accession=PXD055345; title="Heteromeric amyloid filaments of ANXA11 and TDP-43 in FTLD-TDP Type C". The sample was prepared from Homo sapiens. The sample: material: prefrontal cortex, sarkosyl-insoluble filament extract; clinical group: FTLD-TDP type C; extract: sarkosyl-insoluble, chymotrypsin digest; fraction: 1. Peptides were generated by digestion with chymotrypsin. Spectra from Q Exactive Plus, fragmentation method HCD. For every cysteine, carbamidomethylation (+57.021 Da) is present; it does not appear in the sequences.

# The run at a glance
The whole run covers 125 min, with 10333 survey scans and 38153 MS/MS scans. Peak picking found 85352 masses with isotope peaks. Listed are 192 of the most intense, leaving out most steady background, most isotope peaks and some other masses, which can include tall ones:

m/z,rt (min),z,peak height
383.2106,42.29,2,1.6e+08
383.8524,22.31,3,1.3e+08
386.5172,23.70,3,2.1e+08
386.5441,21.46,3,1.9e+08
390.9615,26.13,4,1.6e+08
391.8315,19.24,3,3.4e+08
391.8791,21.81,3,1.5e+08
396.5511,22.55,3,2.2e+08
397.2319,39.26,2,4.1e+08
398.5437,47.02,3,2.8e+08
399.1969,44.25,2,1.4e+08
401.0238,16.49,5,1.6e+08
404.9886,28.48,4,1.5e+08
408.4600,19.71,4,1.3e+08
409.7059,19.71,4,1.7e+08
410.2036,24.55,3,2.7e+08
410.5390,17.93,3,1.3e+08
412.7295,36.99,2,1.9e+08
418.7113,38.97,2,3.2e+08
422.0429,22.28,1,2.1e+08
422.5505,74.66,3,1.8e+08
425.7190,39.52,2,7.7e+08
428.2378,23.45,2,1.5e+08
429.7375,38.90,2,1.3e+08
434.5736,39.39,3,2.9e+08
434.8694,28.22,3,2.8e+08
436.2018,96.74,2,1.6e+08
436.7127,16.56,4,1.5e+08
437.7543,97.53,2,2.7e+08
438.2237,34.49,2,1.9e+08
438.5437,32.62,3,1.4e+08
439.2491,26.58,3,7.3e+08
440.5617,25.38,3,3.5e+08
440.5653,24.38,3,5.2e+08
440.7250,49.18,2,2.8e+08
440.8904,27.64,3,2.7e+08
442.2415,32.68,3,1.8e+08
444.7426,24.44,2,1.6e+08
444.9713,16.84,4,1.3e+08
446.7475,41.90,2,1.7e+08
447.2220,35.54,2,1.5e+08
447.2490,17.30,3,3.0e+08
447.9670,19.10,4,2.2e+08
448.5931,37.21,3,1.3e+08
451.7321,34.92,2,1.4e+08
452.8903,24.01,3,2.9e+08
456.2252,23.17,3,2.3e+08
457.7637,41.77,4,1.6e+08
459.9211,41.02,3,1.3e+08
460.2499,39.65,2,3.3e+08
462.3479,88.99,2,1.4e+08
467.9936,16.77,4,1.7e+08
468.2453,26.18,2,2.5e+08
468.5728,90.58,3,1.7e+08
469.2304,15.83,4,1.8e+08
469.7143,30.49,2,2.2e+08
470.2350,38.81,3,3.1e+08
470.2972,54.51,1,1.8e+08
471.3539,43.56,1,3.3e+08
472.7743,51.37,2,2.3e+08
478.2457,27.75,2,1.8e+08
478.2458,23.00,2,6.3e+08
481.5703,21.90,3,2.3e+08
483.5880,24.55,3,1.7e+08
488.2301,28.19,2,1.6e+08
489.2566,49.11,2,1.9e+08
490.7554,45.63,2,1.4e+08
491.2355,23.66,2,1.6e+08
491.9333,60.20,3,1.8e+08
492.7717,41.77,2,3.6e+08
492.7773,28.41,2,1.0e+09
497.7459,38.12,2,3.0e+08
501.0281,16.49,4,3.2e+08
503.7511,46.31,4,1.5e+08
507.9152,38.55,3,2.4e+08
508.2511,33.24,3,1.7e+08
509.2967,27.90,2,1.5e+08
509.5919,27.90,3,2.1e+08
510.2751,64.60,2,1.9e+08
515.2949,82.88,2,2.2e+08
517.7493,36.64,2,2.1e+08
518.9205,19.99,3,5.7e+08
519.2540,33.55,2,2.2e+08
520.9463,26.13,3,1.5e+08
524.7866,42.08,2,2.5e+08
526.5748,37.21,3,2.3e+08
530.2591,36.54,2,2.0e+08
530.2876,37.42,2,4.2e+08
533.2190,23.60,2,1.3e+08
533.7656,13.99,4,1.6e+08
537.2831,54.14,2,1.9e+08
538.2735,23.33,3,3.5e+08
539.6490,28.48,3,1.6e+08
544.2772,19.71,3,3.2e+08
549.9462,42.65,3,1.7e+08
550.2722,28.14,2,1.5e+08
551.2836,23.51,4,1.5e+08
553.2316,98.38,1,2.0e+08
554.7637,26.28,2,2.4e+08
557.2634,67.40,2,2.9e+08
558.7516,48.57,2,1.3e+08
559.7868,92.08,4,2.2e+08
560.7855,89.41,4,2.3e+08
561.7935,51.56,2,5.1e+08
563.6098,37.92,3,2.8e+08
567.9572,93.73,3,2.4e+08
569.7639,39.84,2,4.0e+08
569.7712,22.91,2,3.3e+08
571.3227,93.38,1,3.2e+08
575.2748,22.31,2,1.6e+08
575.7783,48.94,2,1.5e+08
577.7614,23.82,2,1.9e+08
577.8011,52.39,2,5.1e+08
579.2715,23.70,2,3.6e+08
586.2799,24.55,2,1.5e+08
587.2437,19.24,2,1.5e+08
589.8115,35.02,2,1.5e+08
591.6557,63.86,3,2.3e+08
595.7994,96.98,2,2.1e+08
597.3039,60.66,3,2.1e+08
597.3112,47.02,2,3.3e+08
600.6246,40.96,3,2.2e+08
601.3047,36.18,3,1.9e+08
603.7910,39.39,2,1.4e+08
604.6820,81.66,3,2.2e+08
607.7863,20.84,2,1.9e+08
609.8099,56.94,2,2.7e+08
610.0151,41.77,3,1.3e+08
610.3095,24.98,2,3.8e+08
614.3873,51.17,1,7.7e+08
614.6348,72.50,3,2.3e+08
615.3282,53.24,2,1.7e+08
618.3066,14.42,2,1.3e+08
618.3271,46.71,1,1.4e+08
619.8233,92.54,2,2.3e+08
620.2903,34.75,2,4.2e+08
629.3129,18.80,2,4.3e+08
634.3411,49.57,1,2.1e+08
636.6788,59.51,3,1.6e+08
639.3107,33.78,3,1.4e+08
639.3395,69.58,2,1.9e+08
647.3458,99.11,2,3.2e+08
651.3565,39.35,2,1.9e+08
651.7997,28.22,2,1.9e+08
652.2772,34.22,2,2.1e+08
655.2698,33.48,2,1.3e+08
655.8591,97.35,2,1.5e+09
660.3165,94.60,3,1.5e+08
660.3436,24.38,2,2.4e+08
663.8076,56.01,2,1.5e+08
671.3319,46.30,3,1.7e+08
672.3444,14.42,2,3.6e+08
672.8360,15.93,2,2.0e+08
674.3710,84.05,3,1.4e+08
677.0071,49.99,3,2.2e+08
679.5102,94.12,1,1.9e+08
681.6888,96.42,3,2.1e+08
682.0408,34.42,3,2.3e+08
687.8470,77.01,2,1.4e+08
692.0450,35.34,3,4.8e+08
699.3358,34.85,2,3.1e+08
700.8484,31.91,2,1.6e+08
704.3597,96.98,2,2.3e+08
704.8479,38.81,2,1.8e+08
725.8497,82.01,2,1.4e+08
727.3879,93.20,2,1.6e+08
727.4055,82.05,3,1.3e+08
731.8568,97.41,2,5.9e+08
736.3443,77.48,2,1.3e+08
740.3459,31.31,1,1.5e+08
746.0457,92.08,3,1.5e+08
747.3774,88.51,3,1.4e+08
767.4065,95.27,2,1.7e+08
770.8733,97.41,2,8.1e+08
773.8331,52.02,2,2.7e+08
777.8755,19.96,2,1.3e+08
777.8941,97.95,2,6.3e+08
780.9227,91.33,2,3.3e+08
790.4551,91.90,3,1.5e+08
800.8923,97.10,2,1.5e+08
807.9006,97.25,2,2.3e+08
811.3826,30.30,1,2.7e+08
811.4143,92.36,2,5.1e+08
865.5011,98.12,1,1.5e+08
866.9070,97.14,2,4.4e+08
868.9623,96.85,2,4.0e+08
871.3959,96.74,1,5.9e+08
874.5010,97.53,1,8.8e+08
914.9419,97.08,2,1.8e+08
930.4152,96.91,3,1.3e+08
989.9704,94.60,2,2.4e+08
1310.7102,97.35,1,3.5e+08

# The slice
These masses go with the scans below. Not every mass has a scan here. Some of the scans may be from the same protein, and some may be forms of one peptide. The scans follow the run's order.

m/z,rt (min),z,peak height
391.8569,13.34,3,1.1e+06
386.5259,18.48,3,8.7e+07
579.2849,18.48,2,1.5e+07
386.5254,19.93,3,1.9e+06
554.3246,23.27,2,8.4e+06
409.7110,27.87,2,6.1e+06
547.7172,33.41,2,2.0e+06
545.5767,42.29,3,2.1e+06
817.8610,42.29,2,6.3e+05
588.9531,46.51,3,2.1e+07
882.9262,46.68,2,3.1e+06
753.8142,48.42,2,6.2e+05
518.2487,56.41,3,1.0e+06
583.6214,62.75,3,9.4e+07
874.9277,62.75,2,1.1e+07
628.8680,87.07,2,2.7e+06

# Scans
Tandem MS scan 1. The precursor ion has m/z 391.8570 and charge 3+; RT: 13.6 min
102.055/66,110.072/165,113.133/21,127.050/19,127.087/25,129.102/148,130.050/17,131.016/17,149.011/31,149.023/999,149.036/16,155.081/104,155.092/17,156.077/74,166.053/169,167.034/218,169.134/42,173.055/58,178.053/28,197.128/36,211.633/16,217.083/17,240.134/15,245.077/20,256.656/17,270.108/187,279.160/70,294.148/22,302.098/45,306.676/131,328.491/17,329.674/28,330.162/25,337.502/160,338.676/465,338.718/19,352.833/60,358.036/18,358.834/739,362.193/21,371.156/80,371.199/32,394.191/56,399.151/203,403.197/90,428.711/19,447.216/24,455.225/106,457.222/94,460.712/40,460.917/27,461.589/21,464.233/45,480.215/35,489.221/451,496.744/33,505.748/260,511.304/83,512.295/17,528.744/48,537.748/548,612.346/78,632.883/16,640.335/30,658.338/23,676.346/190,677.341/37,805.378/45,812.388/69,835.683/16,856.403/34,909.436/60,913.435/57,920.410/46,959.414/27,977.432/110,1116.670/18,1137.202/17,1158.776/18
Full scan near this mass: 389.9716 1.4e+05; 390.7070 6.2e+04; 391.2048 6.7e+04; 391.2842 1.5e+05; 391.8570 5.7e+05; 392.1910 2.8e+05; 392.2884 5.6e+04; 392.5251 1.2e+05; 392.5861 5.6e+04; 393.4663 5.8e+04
Fragment annotation: 166.053 y1, 294.148 y2, 676.346 y5, 338.676 y5++, 403.197 y6++, 920.410 y7, 460.712 y7++, 977.432 y8, 489.221 y8++, 537.748 y9++, 358.834 y9+++, 197.128 b2, 612.346 y5-CH4SO, 658.338 y5-H2O, 306.676 y5-CH4SO++, 329.674 y5-H2O++, 330.162 y5-NH3++, 371.199 y6-CH4SO++, 394.191 y6-H2O++, 428.711 y7-CH4SO++, 913.435 y8-CH4SO, 457.222 y8-CH4SO++, 505.748 y9-CH4SO++, 528.744 y9-H2O++, 169.134 a2, 270.108 int(PGD), 302.098 int(GDE), 399.151 int(PGDE), 102.055 immonium E
Candidates:
1. VPGDEPREKM[Oxidation] (confident, 99%)

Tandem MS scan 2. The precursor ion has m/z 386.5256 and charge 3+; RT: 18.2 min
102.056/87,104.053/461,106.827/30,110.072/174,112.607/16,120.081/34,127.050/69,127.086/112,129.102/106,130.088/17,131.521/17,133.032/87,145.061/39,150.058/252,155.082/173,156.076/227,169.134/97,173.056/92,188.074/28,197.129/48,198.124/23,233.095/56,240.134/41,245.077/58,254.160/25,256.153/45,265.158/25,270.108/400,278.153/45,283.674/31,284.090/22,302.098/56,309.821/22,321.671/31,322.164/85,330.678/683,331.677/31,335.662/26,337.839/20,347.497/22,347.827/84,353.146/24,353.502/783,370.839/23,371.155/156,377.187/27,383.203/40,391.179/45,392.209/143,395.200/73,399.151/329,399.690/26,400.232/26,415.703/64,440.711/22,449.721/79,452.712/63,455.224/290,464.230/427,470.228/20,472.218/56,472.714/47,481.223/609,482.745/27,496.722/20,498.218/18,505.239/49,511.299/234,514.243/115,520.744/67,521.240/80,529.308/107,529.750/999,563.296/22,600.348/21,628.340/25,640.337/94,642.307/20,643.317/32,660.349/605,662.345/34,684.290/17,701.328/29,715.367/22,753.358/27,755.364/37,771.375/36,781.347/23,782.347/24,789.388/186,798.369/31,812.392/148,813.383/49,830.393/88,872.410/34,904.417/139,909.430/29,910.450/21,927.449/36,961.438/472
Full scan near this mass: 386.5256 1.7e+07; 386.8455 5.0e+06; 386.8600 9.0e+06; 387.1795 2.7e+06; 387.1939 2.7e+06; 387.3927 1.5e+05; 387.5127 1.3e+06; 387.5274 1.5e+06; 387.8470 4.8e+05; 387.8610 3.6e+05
Relative to scan 1, the neutral mass is about 15.99 Da lighter. Recurring here: scan 1's b2. Shifted by that mass, divided by the ion's charge: scan 1's y1 to 150.058, y2 to 278.153, y5 to 660.349, y5++ to 330.678, y6++ to 395.200.
Fragment annotation: 150.058 y1, 278.153 y2, 563.296 y4, 660.349 y5, 330.678 y5++, 789.388 y6, 395.200 y6++, 904.417 y7, 452.712 y7++, 961.438 y8, 481.223 y8++, 529.750 y9++, 353.502 y9+++, 197.129 b2, 498.218 b5, 440.711 b8++, 643.317 y5-NH3, 321.671 y5-H2O++, 322.164 y5-NH3++, 771.375 y6-H2O, 472.218 y8-H2O++, 472.714 y8-NH3++, 520.744 y9-H2O++, 521.240 y9-NH3++, 169.134 a2, 127.086 int(PG-CO), 145.061 int(GD-CO), 155.082 int(PG), 173.056 int(GD), 245.077 int(DE), 254.160 int(PR), 270.108 int(PGD), 302.098 int(GDE), 383.203 int(EPR), 399.151 int(PGDE), 511.299 int(PREK), 102.056 immonium E, 104.053 immonium M
Candidates:
1. VPGDEPREKM (confident, 99%)

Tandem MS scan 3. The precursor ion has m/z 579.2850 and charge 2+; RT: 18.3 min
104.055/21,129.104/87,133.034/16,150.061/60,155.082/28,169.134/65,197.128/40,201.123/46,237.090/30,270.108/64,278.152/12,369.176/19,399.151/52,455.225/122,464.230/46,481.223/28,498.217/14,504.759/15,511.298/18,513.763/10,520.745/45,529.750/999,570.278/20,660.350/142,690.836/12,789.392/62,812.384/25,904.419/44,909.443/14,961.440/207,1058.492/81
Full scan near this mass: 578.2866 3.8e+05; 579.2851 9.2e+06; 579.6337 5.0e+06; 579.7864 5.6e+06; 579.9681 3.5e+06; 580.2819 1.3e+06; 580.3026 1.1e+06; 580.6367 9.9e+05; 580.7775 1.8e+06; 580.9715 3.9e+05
Same neutral mass as scan 2, in a different charge state and at about the same time. The peaks in common include that scan's y1, y2, y5, y6, y7, y8, y8++ and y9++.
Fragment annotation: 150.061 y1, 278.152 y2, 660.350 y5, 789.392 y6, 904.419 y7, 961.440 y8, 481.223 y8++, 1058.492 y9, 529.750 y9++, 197.128 b2, 369.176 b4, 498.217 b5, 504.759 b9++, 520.745 y9-H2O++, 169.134 a2, 570.278 parent-H2O++, 155.082 int(PG), 270.108 int(PGD), 399.151 int(PGDE), 511.298 int(PREK), 104.055 immonium M
Candidates:
1. VPGDEPREKM (confident, 99%)

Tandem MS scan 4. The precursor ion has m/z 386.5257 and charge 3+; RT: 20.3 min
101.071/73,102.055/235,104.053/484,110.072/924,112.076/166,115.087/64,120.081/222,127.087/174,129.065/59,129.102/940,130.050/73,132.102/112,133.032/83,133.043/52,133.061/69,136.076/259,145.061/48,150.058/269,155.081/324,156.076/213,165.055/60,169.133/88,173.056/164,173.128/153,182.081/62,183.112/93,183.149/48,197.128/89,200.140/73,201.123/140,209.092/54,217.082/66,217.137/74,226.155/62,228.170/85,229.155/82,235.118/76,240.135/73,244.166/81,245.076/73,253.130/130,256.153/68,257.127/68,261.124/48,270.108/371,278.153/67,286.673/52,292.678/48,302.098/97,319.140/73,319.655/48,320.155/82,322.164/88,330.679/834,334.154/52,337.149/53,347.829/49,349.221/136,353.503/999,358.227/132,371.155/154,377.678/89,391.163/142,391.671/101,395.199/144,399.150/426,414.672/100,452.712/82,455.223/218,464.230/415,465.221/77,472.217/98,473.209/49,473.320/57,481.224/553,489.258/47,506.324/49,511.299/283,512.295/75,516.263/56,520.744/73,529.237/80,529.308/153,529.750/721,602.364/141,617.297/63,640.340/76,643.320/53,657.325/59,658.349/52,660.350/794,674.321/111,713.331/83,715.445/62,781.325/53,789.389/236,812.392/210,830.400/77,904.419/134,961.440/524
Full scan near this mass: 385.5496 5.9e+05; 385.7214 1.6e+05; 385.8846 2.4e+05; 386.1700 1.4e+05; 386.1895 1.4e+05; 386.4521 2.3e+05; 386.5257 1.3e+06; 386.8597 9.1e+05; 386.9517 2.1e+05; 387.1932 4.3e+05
Same neutral mass as scan 3, at another charge, but 2 min later. The peaks in common include that scan's y1, y2, y5, y6, y7, y8, y8++ and y9++.
Fragment annotation: 150.058 y1, 278.153 y2, 660.350 y5, 330.679 y5++, 789.389 y6, 395.199 y6++, 904.419 y7, 452.712 y7++, 961.440 y8, 481.224 y8++, 529.750 y9++, 353.503 y9+++, 197.128 b2, 261.124 y2-NH3, 643.320 y5-NH3, 322.164 y5-NH3++, 472.217 y8-H2O++, 520.744 y9-H2O++, 169.133 a2, 226.155 a3, 270.108 int(PGD), 302.098 int(GDE), 399.150 int(PGDE), 511.299 int(PREK), 102.055 immonium E, 104.053 immonium M
Candidates:
1. VPGDEPREKM (confident, 99%)

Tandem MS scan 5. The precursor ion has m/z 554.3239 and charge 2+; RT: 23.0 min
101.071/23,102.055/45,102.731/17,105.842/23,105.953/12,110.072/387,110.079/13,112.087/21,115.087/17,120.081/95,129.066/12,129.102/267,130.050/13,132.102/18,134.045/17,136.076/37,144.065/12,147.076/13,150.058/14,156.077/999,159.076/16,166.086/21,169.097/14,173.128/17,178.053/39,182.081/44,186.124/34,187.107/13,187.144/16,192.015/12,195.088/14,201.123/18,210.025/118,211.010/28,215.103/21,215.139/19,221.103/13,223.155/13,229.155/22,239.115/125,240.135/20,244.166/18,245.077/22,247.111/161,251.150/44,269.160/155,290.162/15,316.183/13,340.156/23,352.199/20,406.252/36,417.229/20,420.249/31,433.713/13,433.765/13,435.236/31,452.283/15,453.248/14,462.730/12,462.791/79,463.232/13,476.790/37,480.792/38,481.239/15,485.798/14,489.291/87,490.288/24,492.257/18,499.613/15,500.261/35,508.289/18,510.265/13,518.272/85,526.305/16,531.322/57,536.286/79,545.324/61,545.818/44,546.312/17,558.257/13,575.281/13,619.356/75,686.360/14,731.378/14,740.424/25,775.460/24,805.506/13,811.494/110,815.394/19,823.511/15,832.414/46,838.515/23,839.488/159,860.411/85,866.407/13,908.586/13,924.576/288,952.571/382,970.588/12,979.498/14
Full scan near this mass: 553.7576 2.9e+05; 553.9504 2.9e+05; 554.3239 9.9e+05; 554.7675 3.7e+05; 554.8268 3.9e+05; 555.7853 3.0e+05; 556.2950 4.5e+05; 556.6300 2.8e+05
Fragment annotation: 156.077 y1, 269.160 y2, 619.356 y6, 775.460 y7, 452.283 y8++, 480.792 y9++, 489.291 b4, 740.424 b7, 839.488 b8, 420.249 b8++, 952.571 b9, 476.790 b9++, 251.150 y2-H2O, 811.494 a8, 924.576 a9, 545.324 parent-H2O++, 545.818 parent-NH3++, 186.124 int(GK), 110.072 immonium H, 112.087 immonium R-NH3, 120.081 immonium F
Candidates:
1. FGKRPPGVLH (confident, 99%)

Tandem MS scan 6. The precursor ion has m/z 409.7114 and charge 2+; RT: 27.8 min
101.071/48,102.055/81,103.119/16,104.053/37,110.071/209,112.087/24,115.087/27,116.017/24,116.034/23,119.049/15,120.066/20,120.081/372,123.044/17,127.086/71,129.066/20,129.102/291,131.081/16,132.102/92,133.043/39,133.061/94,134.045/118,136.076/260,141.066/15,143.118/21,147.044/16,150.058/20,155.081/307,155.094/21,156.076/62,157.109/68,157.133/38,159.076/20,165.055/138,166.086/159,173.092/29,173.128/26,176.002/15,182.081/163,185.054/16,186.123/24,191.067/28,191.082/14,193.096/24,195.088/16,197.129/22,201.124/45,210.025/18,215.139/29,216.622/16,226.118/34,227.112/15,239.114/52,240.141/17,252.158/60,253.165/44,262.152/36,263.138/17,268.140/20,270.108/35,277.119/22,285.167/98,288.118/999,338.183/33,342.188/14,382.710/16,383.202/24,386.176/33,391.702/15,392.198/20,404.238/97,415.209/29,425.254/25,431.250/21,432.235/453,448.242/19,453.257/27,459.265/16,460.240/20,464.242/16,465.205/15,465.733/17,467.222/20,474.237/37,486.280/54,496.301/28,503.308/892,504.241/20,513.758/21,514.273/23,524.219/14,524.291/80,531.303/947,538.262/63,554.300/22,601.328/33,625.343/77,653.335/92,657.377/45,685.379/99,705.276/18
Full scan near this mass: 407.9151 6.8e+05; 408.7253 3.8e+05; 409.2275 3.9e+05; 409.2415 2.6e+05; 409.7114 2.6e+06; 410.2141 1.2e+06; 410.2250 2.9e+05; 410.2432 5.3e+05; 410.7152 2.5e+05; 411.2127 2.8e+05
Fragment annotation: 134.045 y1, 191.067 y2, 288.118 y3, 285.167 b2, 432.235 b3, 531.303 b4, 685.379 b6, 116.034 y1-H2O, 270.108 y3-H2O, 268.140 b2-NH3, 415.209 b3-NH3, 514.273 b4-NH3, 404.238 a3, 503.308 a4, 657.377 a6, 127.086 int(PG-CO), 155.081 int(PG), 197.129 int(VP), 101.071 immonium Q, 112.087 immonium R-NH3, 120.081 immonium F
Candidates:
1. RQFVPGD (confident, 99%)

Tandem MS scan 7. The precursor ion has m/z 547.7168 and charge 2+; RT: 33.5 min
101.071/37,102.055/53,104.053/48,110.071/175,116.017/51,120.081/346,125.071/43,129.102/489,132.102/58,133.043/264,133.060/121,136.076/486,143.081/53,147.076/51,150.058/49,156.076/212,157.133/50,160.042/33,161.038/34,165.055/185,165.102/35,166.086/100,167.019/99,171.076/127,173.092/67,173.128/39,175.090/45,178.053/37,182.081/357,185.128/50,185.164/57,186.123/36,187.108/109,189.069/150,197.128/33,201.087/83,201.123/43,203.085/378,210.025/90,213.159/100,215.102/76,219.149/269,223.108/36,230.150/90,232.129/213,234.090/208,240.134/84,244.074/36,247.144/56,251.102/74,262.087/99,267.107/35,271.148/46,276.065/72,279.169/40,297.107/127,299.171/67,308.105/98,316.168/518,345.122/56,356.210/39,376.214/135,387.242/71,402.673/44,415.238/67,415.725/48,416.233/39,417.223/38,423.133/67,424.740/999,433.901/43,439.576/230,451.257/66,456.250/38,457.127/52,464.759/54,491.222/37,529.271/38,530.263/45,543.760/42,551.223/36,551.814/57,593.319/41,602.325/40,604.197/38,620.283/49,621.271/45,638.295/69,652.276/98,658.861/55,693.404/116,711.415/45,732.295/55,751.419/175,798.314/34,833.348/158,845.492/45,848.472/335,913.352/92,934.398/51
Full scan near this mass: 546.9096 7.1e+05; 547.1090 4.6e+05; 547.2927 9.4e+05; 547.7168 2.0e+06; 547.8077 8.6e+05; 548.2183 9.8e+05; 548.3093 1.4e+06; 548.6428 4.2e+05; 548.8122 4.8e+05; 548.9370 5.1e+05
Fragment annotation: 182.081 y1, 297.107 y2, 604.197 y4, 732.295 y5, 833.348 y6, 934.398 y7, 262.087 b2, 491.222 b4, 638.295 b5, 798.314 b6, 913.352 b7, 244.074 b2-H2O, 345.122 b3-H2O, 620.283 b5-H2O, 621.271 b5-NH3, 133.043 a1, 234.090 a2, 423.133 int(FCD), 551.223 int(KFCD), 120.081 immonium F, 136.076 immonium Y
Candidates:
1. CTTKFCDY (confident, 98%)

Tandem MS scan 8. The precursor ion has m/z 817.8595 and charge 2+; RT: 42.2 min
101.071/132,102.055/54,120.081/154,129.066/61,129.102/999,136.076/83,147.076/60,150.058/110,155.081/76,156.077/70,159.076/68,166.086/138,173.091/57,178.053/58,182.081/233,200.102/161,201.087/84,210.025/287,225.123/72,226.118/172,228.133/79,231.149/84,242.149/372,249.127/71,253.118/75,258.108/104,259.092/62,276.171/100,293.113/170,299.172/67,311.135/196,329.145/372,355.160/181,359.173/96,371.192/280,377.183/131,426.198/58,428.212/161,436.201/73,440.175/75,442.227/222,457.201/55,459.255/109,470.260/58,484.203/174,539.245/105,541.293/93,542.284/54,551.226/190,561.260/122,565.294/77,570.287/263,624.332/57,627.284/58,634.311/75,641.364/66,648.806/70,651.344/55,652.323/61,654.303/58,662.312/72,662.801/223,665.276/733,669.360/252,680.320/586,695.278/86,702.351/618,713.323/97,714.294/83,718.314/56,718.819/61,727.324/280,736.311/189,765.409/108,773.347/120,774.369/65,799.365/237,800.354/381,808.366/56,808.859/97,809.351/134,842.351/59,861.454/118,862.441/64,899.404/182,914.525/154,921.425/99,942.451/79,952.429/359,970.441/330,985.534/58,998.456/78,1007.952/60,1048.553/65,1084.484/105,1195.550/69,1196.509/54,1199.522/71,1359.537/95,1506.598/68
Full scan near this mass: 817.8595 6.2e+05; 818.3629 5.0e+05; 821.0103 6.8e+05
Fragment annotation: 182.081 y1, 665.276 y6, 736.311 y7, 921.425 y9, 1084.484 y10, 1199.522 y11, 1359.537 y12, 1506.598 y13, 276.171 b2, 436.201 b3, 551.226 b4, 714.294 b5, 899.404 b7, 970.441 b8, 1195.550 b11, 662.801 b12++, 727.324 b13++, 293.113 y2-H2O, 718.314 y7-H2O, 952.429 b8-H2O, 718.819 b13-NH3++, 942.451 a8, 808.859 parent-H2O++, 809.351 parent-NH3++, 226.118 int(APG), 258.108 int(GAE), 355.160 int(PGAE), 484.203 int(PGAEE), 102.055 immonium E, 120.081 immonium F, 136.076 immonium Y
Candidates:
1. KFCDYGKAPGAEEY (confident, 99%)

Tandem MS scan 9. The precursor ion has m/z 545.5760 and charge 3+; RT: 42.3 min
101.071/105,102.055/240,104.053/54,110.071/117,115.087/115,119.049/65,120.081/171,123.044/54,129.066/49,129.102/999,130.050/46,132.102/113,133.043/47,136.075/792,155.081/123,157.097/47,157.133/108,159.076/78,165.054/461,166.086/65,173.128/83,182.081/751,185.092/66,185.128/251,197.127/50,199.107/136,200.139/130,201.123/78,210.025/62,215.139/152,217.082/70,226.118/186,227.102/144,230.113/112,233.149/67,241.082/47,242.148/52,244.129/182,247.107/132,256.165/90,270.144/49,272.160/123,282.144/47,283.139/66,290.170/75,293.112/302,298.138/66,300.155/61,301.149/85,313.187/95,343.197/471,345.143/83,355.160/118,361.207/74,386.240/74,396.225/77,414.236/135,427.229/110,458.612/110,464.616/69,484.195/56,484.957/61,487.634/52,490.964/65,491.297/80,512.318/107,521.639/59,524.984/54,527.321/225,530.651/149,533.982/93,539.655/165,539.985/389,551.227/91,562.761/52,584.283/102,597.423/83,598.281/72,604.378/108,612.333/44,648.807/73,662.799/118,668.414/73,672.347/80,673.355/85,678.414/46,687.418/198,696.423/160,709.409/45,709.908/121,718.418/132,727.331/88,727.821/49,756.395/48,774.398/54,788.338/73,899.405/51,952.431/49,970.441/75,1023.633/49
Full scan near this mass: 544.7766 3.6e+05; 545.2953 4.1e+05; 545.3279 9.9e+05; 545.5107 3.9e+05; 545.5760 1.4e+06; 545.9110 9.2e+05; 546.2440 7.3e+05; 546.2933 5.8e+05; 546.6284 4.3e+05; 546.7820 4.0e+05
Same neutral mass as scan 8, in a different charge state and at about the same time. Shared peaks include scan 8's b4, b7, b8, b12++ and y1.
Fragment annotation: 182.081 y1, 551.227 b4, 899.405 b7, 970.441 b8, 562.761 b10++, 598.281 b11++, 662.799 b12++, 293.112 y2-H2O, 952.431 b8-H2O, 226.118 int(APG), 355.160 int(PGAE), 102.055 immonium E, 120.081 immonium F, 133.043 immonium C(cam), 136.075 immonium Y
Candidates:
1. KFCDYGKAPGAEEY (confident, 99%)

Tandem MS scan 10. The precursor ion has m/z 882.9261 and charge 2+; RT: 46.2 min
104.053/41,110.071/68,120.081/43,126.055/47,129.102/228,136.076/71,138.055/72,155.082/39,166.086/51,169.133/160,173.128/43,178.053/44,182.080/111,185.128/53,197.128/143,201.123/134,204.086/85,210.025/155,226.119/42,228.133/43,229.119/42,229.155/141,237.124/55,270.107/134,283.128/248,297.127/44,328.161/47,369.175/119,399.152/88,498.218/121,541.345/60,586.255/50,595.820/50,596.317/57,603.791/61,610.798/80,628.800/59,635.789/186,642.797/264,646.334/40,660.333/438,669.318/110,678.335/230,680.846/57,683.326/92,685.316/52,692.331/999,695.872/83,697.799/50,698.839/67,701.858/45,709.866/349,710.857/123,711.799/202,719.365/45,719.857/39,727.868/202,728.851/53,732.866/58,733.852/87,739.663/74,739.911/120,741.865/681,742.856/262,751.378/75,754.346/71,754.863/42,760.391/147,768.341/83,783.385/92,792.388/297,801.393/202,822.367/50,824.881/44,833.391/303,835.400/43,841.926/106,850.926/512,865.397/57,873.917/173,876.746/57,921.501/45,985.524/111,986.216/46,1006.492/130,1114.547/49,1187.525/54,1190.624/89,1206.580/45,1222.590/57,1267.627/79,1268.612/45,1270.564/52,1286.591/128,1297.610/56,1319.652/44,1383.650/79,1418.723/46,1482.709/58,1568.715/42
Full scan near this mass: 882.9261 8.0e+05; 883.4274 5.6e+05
Relative to scan 1, this peptide measures about 591.29 Da heavier. Shared peaks include scan 1's b2. Moved by the same mass, divided by the ion's charge: scan 1's y5 to 1267.627 (y10 here), y6++ to 698.839 (y11++ here), y8 to 1568.715 (y13 here), y9++ to 833.391 (y14++ here).
Fragment annotation: 182.080 y1, 283.128 y2, 1267.627 y10, 698.839 y11++, 1568.715 y13, 833.391 y14++, 197.128 b2, 369.175 b4, 498.218 b5, 751.378 b7, 1270.564 b11, 635.789 b11++, 1383.650 b12, 692.331 b12++, 1482.709 b13, 741.865 b13++, 792.388 b14++, 801.393 y14-CH4SO++, 824.881 y14-NH3++, 1319.652 b12-CH4SO, 683.326 b12-H2O++, 1418.723 b13-CH4SO, 732.866 b13-H2O++, 783.385 b14-H2O++, 169.133 a2, 850.926 parent-CH4SO++, 873.917 parent-H2O++, 270.107 int(PGD), 399.152 int(PGDE), 104.053 immonium M, 136.076 immonium Y
Candidates:
1. VPGDEPREKM[Oxidation]DLVTY (confident, 99%)

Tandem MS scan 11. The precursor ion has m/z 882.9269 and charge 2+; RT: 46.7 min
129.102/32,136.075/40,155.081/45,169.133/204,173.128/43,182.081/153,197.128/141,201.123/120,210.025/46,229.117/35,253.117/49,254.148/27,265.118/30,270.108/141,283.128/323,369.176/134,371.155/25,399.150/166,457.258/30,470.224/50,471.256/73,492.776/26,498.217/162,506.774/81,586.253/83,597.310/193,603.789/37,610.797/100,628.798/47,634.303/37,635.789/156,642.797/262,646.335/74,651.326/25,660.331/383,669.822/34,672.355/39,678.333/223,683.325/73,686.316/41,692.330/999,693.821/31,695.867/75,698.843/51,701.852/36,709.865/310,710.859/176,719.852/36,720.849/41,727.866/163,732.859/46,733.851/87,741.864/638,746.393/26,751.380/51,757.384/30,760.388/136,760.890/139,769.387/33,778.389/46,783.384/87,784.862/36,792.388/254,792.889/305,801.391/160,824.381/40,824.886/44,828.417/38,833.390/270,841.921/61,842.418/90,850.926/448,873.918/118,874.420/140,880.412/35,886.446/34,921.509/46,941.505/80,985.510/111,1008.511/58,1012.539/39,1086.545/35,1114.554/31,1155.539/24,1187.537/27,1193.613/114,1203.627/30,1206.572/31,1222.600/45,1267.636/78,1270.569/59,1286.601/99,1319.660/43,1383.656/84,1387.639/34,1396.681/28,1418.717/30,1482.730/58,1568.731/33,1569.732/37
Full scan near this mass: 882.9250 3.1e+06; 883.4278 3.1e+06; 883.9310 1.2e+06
Same precursor as scan 10. Recurring here: that scan's b13++, b14++, y1, y2, y10, y11++, y13 and y14++.
Fragment annotation: 182.081 y1, 283.128 y2, 1267.636 y10, 1396.681 y11, 698.843 y11++, 1568.731 y13, 784.862 y13++, 833.390 y14++, 197.128 b2, 254.148 b3, 369.176 b4, 498.217 b5, 751.380 b7, 880.412 b8, 1008.511 b9, 1155.539 b10, 1270.569 b11, 635.789 b11++, 1383.656 b12, 692.330 b12++, 1482.730 b13, 741.864 b13++, 792.388 b14++, 265.118 y2-H2O, 1203.627 y10-CH4SO, 801.391 y14-CH4SO++, 824.381 y14-H2O++, 824.886 y14-NH3++, 1206.572 b11-CH4SO, 1319.660 b12-CH4SO, 683.325 b12-H2O++, 1418.717 b13-CH4SO, 732.859 b13-H2O++, 783.384 b14-H2O++, 169.133 a2, 470.224 a5, 850.926 parent-CH4SO++, 873.918 parent-H2O++, 874.420 parent-NH3++, 155.081 int(PG), 173.128 int(VT-CO), 201.123 int(VT), 229.117 int(DL), 270.108 int(PGD), 399.150 int(PGDE), 136.075 immonium Y, 792.889 b14++ isotope, 1569.732 y13 isotope
Candidates:
1. VPGDEPREKM[Oxidation]DLVTY (confident, 99%)

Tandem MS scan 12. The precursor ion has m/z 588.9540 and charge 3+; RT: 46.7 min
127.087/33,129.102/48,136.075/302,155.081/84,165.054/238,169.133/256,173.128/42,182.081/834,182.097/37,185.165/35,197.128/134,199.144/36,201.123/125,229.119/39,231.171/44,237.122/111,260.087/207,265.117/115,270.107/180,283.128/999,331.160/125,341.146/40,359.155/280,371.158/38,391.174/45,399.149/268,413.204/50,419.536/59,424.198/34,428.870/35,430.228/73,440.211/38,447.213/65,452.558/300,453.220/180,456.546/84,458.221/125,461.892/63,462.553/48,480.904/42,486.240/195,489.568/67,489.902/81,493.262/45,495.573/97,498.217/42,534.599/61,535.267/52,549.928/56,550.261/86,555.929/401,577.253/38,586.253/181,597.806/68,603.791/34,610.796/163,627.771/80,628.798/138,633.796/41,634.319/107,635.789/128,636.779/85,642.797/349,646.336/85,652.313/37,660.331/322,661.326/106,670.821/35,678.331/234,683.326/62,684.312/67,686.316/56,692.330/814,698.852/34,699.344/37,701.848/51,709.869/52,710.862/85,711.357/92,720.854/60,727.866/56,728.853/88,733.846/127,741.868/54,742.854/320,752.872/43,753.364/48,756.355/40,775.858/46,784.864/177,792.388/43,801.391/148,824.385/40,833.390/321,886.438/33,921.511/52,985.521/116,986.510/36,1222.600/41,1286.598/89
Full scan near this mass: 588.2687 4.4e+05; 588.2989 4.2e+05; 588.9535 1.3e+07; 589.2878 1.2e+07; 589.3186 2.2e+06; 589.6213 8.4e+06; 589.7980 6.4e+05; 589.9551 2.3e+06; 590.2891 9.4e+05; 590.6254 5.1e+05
The same neutral mass as scan 11, in a different charge state and at about the same time. The peaks in common include scan 11's b11++, b12++, b13++, b14++, y1, y2, y13++ and y14++.
Fragment annotation: 182.081 y1, 283.128 y2, 634.319 y10++, 756.355 y12++, 784.864 y13++, 833.390 y14++, 555.929 y14+++, 197.128 b2, 498.217 b5, 635.789 b11++, 692.330 b12++, 741.868 b13++, 792.388 b14++, 265.117 y2-H2O, 775.858 y13-H2O++, 801.391 y14-CH4SO++, 824.385 y14-H2O++, 683.326 b12-H2O++, 169.133 a2, 270.107 int(PGD), 399.149 int(PGDE), 136.075 immonium Y
Candidates:
1. VPGDEPREKM[Oxidation]DLVTY (confident, 99%)

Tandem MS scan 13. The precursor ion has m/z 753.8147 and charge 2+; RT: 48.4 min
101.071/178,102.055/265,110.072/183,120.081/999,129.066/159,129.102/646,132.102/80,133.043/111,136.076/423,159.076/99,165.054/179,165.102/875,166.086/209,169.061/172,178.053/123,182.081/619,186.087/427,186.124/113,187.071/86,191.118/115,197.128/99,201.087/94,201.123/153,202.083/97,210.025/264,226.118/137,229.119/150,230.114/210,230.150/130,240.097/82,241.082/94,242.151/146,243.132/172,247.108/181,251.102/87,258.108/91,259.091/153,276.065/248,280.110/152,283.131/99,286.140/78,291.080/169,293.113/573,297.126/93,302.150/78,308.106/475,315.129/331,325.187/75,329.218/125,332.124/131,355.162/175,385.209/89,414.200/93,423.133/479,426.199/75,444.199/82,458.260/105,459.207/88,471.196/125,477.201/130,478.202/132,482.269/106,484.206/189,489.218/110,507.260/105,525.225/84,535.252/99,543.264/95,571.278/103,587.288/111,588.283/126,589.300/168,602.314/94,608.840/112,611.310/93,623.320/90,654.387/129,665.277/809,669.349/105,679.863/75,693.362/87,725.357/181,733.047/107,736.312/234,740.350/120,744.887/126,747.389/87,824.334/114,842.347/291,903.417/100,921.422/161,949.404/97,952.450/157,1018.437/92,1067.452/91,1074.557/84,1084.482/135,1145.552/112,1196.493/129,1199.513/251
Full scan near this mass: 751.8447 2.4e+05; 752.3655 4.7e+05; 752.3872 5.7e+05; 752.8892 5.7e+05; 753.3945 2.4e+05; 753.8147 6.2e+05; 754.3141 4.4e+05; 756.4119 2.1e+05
Compared with scan 8, the neutral mass is about 128.09 Da lighter. Recurring here: that scan's y1, y6, y7, y9, y10 and y11. Shifted by that mass: that scan's b3 to 308.106 (b2 here), b4 to 423.133 (b3 here), b8 to 842.347 (b7 here), b11 to 1067.452 (b10 here).
Fragment annotation: 182.081 y1, 665.277 y6, 736.312 y7, 921.422 y9, 1084.482 y10, 1199.513 y11, 308.106 b2, 423.133 b3, 842.347 b7, 1067.452 b10, 1196.493 b11, 293.113 y2-H2O, 903.417 y9-H2O, 824.334 b7-H2O, 525.225 b10-H2O++, 280.110 a2, 226.118 int(APG), 240.097 int(GAE-H2O), 258.108 int(GAE), 355.162 int(PGAE), 102.055 immonium E, 120.081 immonium F, 133.043 immonium C(cam), 136.076 immonium Y
Candidates:
1. FCDYGKAPGAEEY (confident, 99%)

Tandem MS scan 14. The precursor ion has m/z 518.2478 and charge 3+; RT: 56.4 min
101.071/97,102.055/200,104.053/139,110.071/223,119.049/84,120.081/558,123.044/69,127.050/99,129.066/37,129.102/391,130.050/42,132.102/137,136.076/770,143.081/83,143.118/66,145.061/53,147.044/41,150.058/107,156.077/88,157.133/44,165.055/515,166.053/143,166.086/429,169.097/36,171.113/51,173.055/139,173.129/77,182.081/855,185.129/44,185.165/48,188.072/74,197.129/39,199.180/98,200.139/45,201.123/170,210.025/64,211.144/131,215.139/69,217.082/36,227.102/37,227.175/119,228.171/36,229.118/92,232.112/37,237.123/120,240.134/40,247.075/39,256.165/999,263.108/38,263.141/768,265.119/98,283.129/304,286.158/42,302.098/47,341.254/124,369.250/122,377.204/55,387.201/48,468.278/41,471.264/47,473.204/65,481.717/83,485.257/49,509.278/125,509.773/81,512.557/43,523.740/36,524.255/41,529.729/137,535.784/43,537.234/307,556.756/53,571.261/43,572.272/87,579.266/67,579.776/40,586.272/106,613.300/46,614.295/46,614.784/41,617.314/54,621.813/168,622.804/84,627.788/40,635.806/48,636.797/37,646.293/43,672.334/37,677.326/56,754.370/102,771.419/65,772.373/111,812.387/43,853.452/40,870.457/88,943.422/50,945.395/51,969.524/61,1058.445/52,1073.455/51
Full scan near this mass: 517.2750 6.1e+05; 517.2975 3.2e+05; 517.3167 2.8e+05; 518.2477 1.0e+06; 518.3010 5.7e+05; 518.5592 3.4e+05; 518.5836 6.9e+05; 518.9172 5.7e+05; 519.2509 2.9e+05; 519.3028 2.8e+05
Relative to scan 10, this peptide measures about 212.12 Da lighter. The peaks in common include that scan's y1 and y2. Shifted by that mass, divided by the ion's charge: scan 10's b11 to 1058.445 (b9 here), b11++ to 529.729 (b9++ here), b12++ to 586.272 (b10++ here), b13++ to 635.806 (b11++ here).
Fragment annotation: 182.081 y1, 283.129 y2, 173.055 b2, 302.098 b3, 812.387 b7, 943.422 b8, 1058.445 b9, 529.729 b9++, 586.272 b10++, 635.806 b11++, 265.119 y2-H2O, 617.314 y10-H2O++, 537.234 b5-H2O, 677.326 b12-H2O++, 145.061 a2, 102.055 immonium E, 104.053 immonium M, 136.076 immonium Y
Candidates:
1. GDEPREKMDLVTY (confident, 99%)

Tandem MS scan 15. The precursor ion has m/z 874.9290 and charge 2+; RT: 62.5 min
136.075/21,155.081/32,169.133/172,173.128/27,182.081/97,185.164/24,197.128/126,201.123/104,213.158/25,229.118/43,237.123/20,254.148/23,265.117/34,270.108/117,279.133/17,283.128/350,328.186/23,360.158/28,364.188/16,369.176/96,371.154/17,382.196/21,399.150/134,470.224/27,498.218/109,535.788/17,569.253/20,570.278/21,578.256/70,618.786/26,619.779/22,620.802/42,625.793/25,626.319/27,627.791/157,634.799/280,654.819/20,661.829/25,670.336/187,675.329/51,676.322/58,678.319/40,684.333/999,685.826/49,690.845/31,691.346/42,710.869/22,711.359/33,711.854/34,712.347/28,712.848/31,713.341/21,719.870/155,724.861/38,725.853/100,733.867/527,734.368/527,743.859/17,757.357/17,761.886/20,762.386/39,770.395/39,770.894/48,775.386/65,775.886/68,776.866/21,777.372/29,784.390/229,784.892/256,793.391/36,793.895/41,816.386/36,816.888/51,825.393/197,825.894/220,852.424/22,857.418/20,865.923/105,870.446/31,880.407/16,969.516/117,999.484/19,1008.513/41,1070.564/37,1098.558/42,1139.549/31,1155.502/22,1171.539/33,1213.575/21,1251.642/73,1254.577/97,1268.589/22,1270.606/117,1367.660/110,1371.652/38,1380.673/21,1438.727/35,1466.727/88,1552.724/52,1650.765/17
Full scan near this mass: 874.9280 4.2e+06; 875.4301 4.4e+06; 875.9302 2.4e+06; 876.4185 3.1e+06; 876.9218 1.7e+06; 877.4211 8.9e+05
Relative to scan 10, this peptide measures about 15.99 Da lighter. Shared peaks include scan 10's b2, b4, b5, y1 and y2. Moved by the same mass, divided by the ion's charge: that scan's b11 to 1254.577, b11++ to 627.791, b12 to 1367.660, b12++ to 684.333, b13 to 1466.727.
Fragment annotation: 182.081 y1, 283.128 y2, 382.196 y3, 1251.642 y10, 626.319 y10++, 1380.673 y11, 690.845 y11++, 1552.724 y13, 776.866 y13++, 825.393 y14++, 197.128 b2, 254.148 b3, 369.176 b4, 498.218 b5, 880.407 b8, 1008.513 b9, 1139.549 b10, 570.278 b10++, 1254.577 b11, 627.791 b11++, 1367.660 b12, 684.333 b12++, 1466.727 b13, 733.867 b13++, 784.390 b14++, 265.117 y2-H2O, 364.188 y3-H2O, 816.386 y14-H2O++, 816.888 y14-NH3++, 618.786 b11-H2O++, 675.329 b12-H2O++, 724.861 b13-H2O++, 775.386 b14-H2O++, 169.133 a2, 470.224 a5, 852.424 a8, 1438.727 a13, 865.923 parent-H2O++, 155.081 int(PG), 173.128 int(VT-CO), 185.164 int(LV-CO), 201.123 int(VT), 213.158 int(LV), 229.118 int(DL), 270.108 int(PGD), 328.186 int(DLV), 360.158 int(MDL), 399.150 int(PGDE), 136.075 immonium Y, 691.346 y11++ isotope, 734.368 b13++ isotope, 775.886 b14-H2O++ isotope, 777.372 y13++ isotope, 784.892 b14++ isotope, 825.894 y14++ isotope
Candidates:
1. VPGDEPREKMDLVTY (confident, 99%)

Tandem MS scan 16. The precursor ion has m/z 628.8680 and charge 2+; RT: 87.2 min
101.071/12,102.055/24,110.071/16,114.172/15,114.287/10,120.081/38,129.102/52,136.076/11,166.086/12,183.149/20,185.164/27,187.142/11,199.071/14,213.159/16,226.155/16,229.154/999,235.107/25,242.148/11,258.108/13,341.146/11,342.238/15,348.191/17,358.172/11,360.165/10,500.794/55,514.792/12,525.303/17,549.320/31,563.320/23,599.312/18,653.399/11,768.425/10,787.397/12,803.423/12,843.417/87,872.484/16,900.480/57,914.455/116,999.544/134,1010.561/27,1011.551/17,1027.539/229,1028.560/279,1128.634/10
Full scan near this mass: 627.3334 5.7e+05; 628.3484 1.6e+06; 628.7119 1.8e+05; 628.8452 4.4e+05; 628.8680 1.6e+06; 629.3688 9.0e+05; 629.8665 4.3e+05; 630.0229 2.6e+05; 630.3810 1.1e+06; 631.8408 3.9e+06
Fragment annotation: 229.154 y2, 342.238 y3, 1128.634 y10, 226.155 b2, 525.303 b5, 653.399 b6, 768.425 b7, 514.792 b9++, 563.320 b10++, 1010.561 b9-H2O, 1011.551 b9-NH3, 102.055 immonium E, 120.081 immonium F
Candidates:
1. KPGLEKDFLPL (confident, 99%)

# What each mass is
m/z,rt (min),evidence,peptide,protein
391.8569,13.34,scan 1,VPGDEPREKM[Oxidation],CNP
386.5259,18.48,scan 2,VPGDEPREKM,CNP
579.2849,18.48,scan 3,VPGDEPREKM,CNP
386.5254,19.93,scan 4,VPGDEPREKM,CNP
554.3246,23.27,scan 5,FGKRPPGVLH,CNP
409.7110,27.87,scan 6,RQFVPGD,CNP
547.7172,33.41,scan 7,CTTKFCDY,CNP
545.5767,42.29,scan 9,KFCDYGKAPGAEEY,CNP
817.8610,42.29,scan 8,KFCDYGKAPGAEEY,CNP
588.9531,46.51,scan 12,VPGDEPREKM[Oxidation]DLVTY,CNP
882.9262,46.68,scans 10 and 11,VPGDEPREKM[Oxidation]DLVTY,CNP
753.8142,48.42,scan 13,FCDYGKAPGAEEY,CNP
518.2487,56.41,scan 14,GDEPREKMDLVTY,CNP
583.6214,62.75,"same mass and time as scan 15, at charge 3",VPGDEPREKMDLVTY,CNP
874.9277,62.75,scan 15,VPGDEPREKMDLVTY,CNP
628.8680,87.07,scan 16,KPGLEKDFLPL,CNP

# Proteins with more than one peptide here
- Scans 1, 2, 3, 4, 5, 6, 7, 8, 9, 10, 11, 12, 13, 14, 15 and 16: 9 peptides of 2',3'-cyclic-nucleotide 3'-phosphodiesterase (CNP, P09543). These scans cover residues 178-188 and 224-268 of its 421 residues.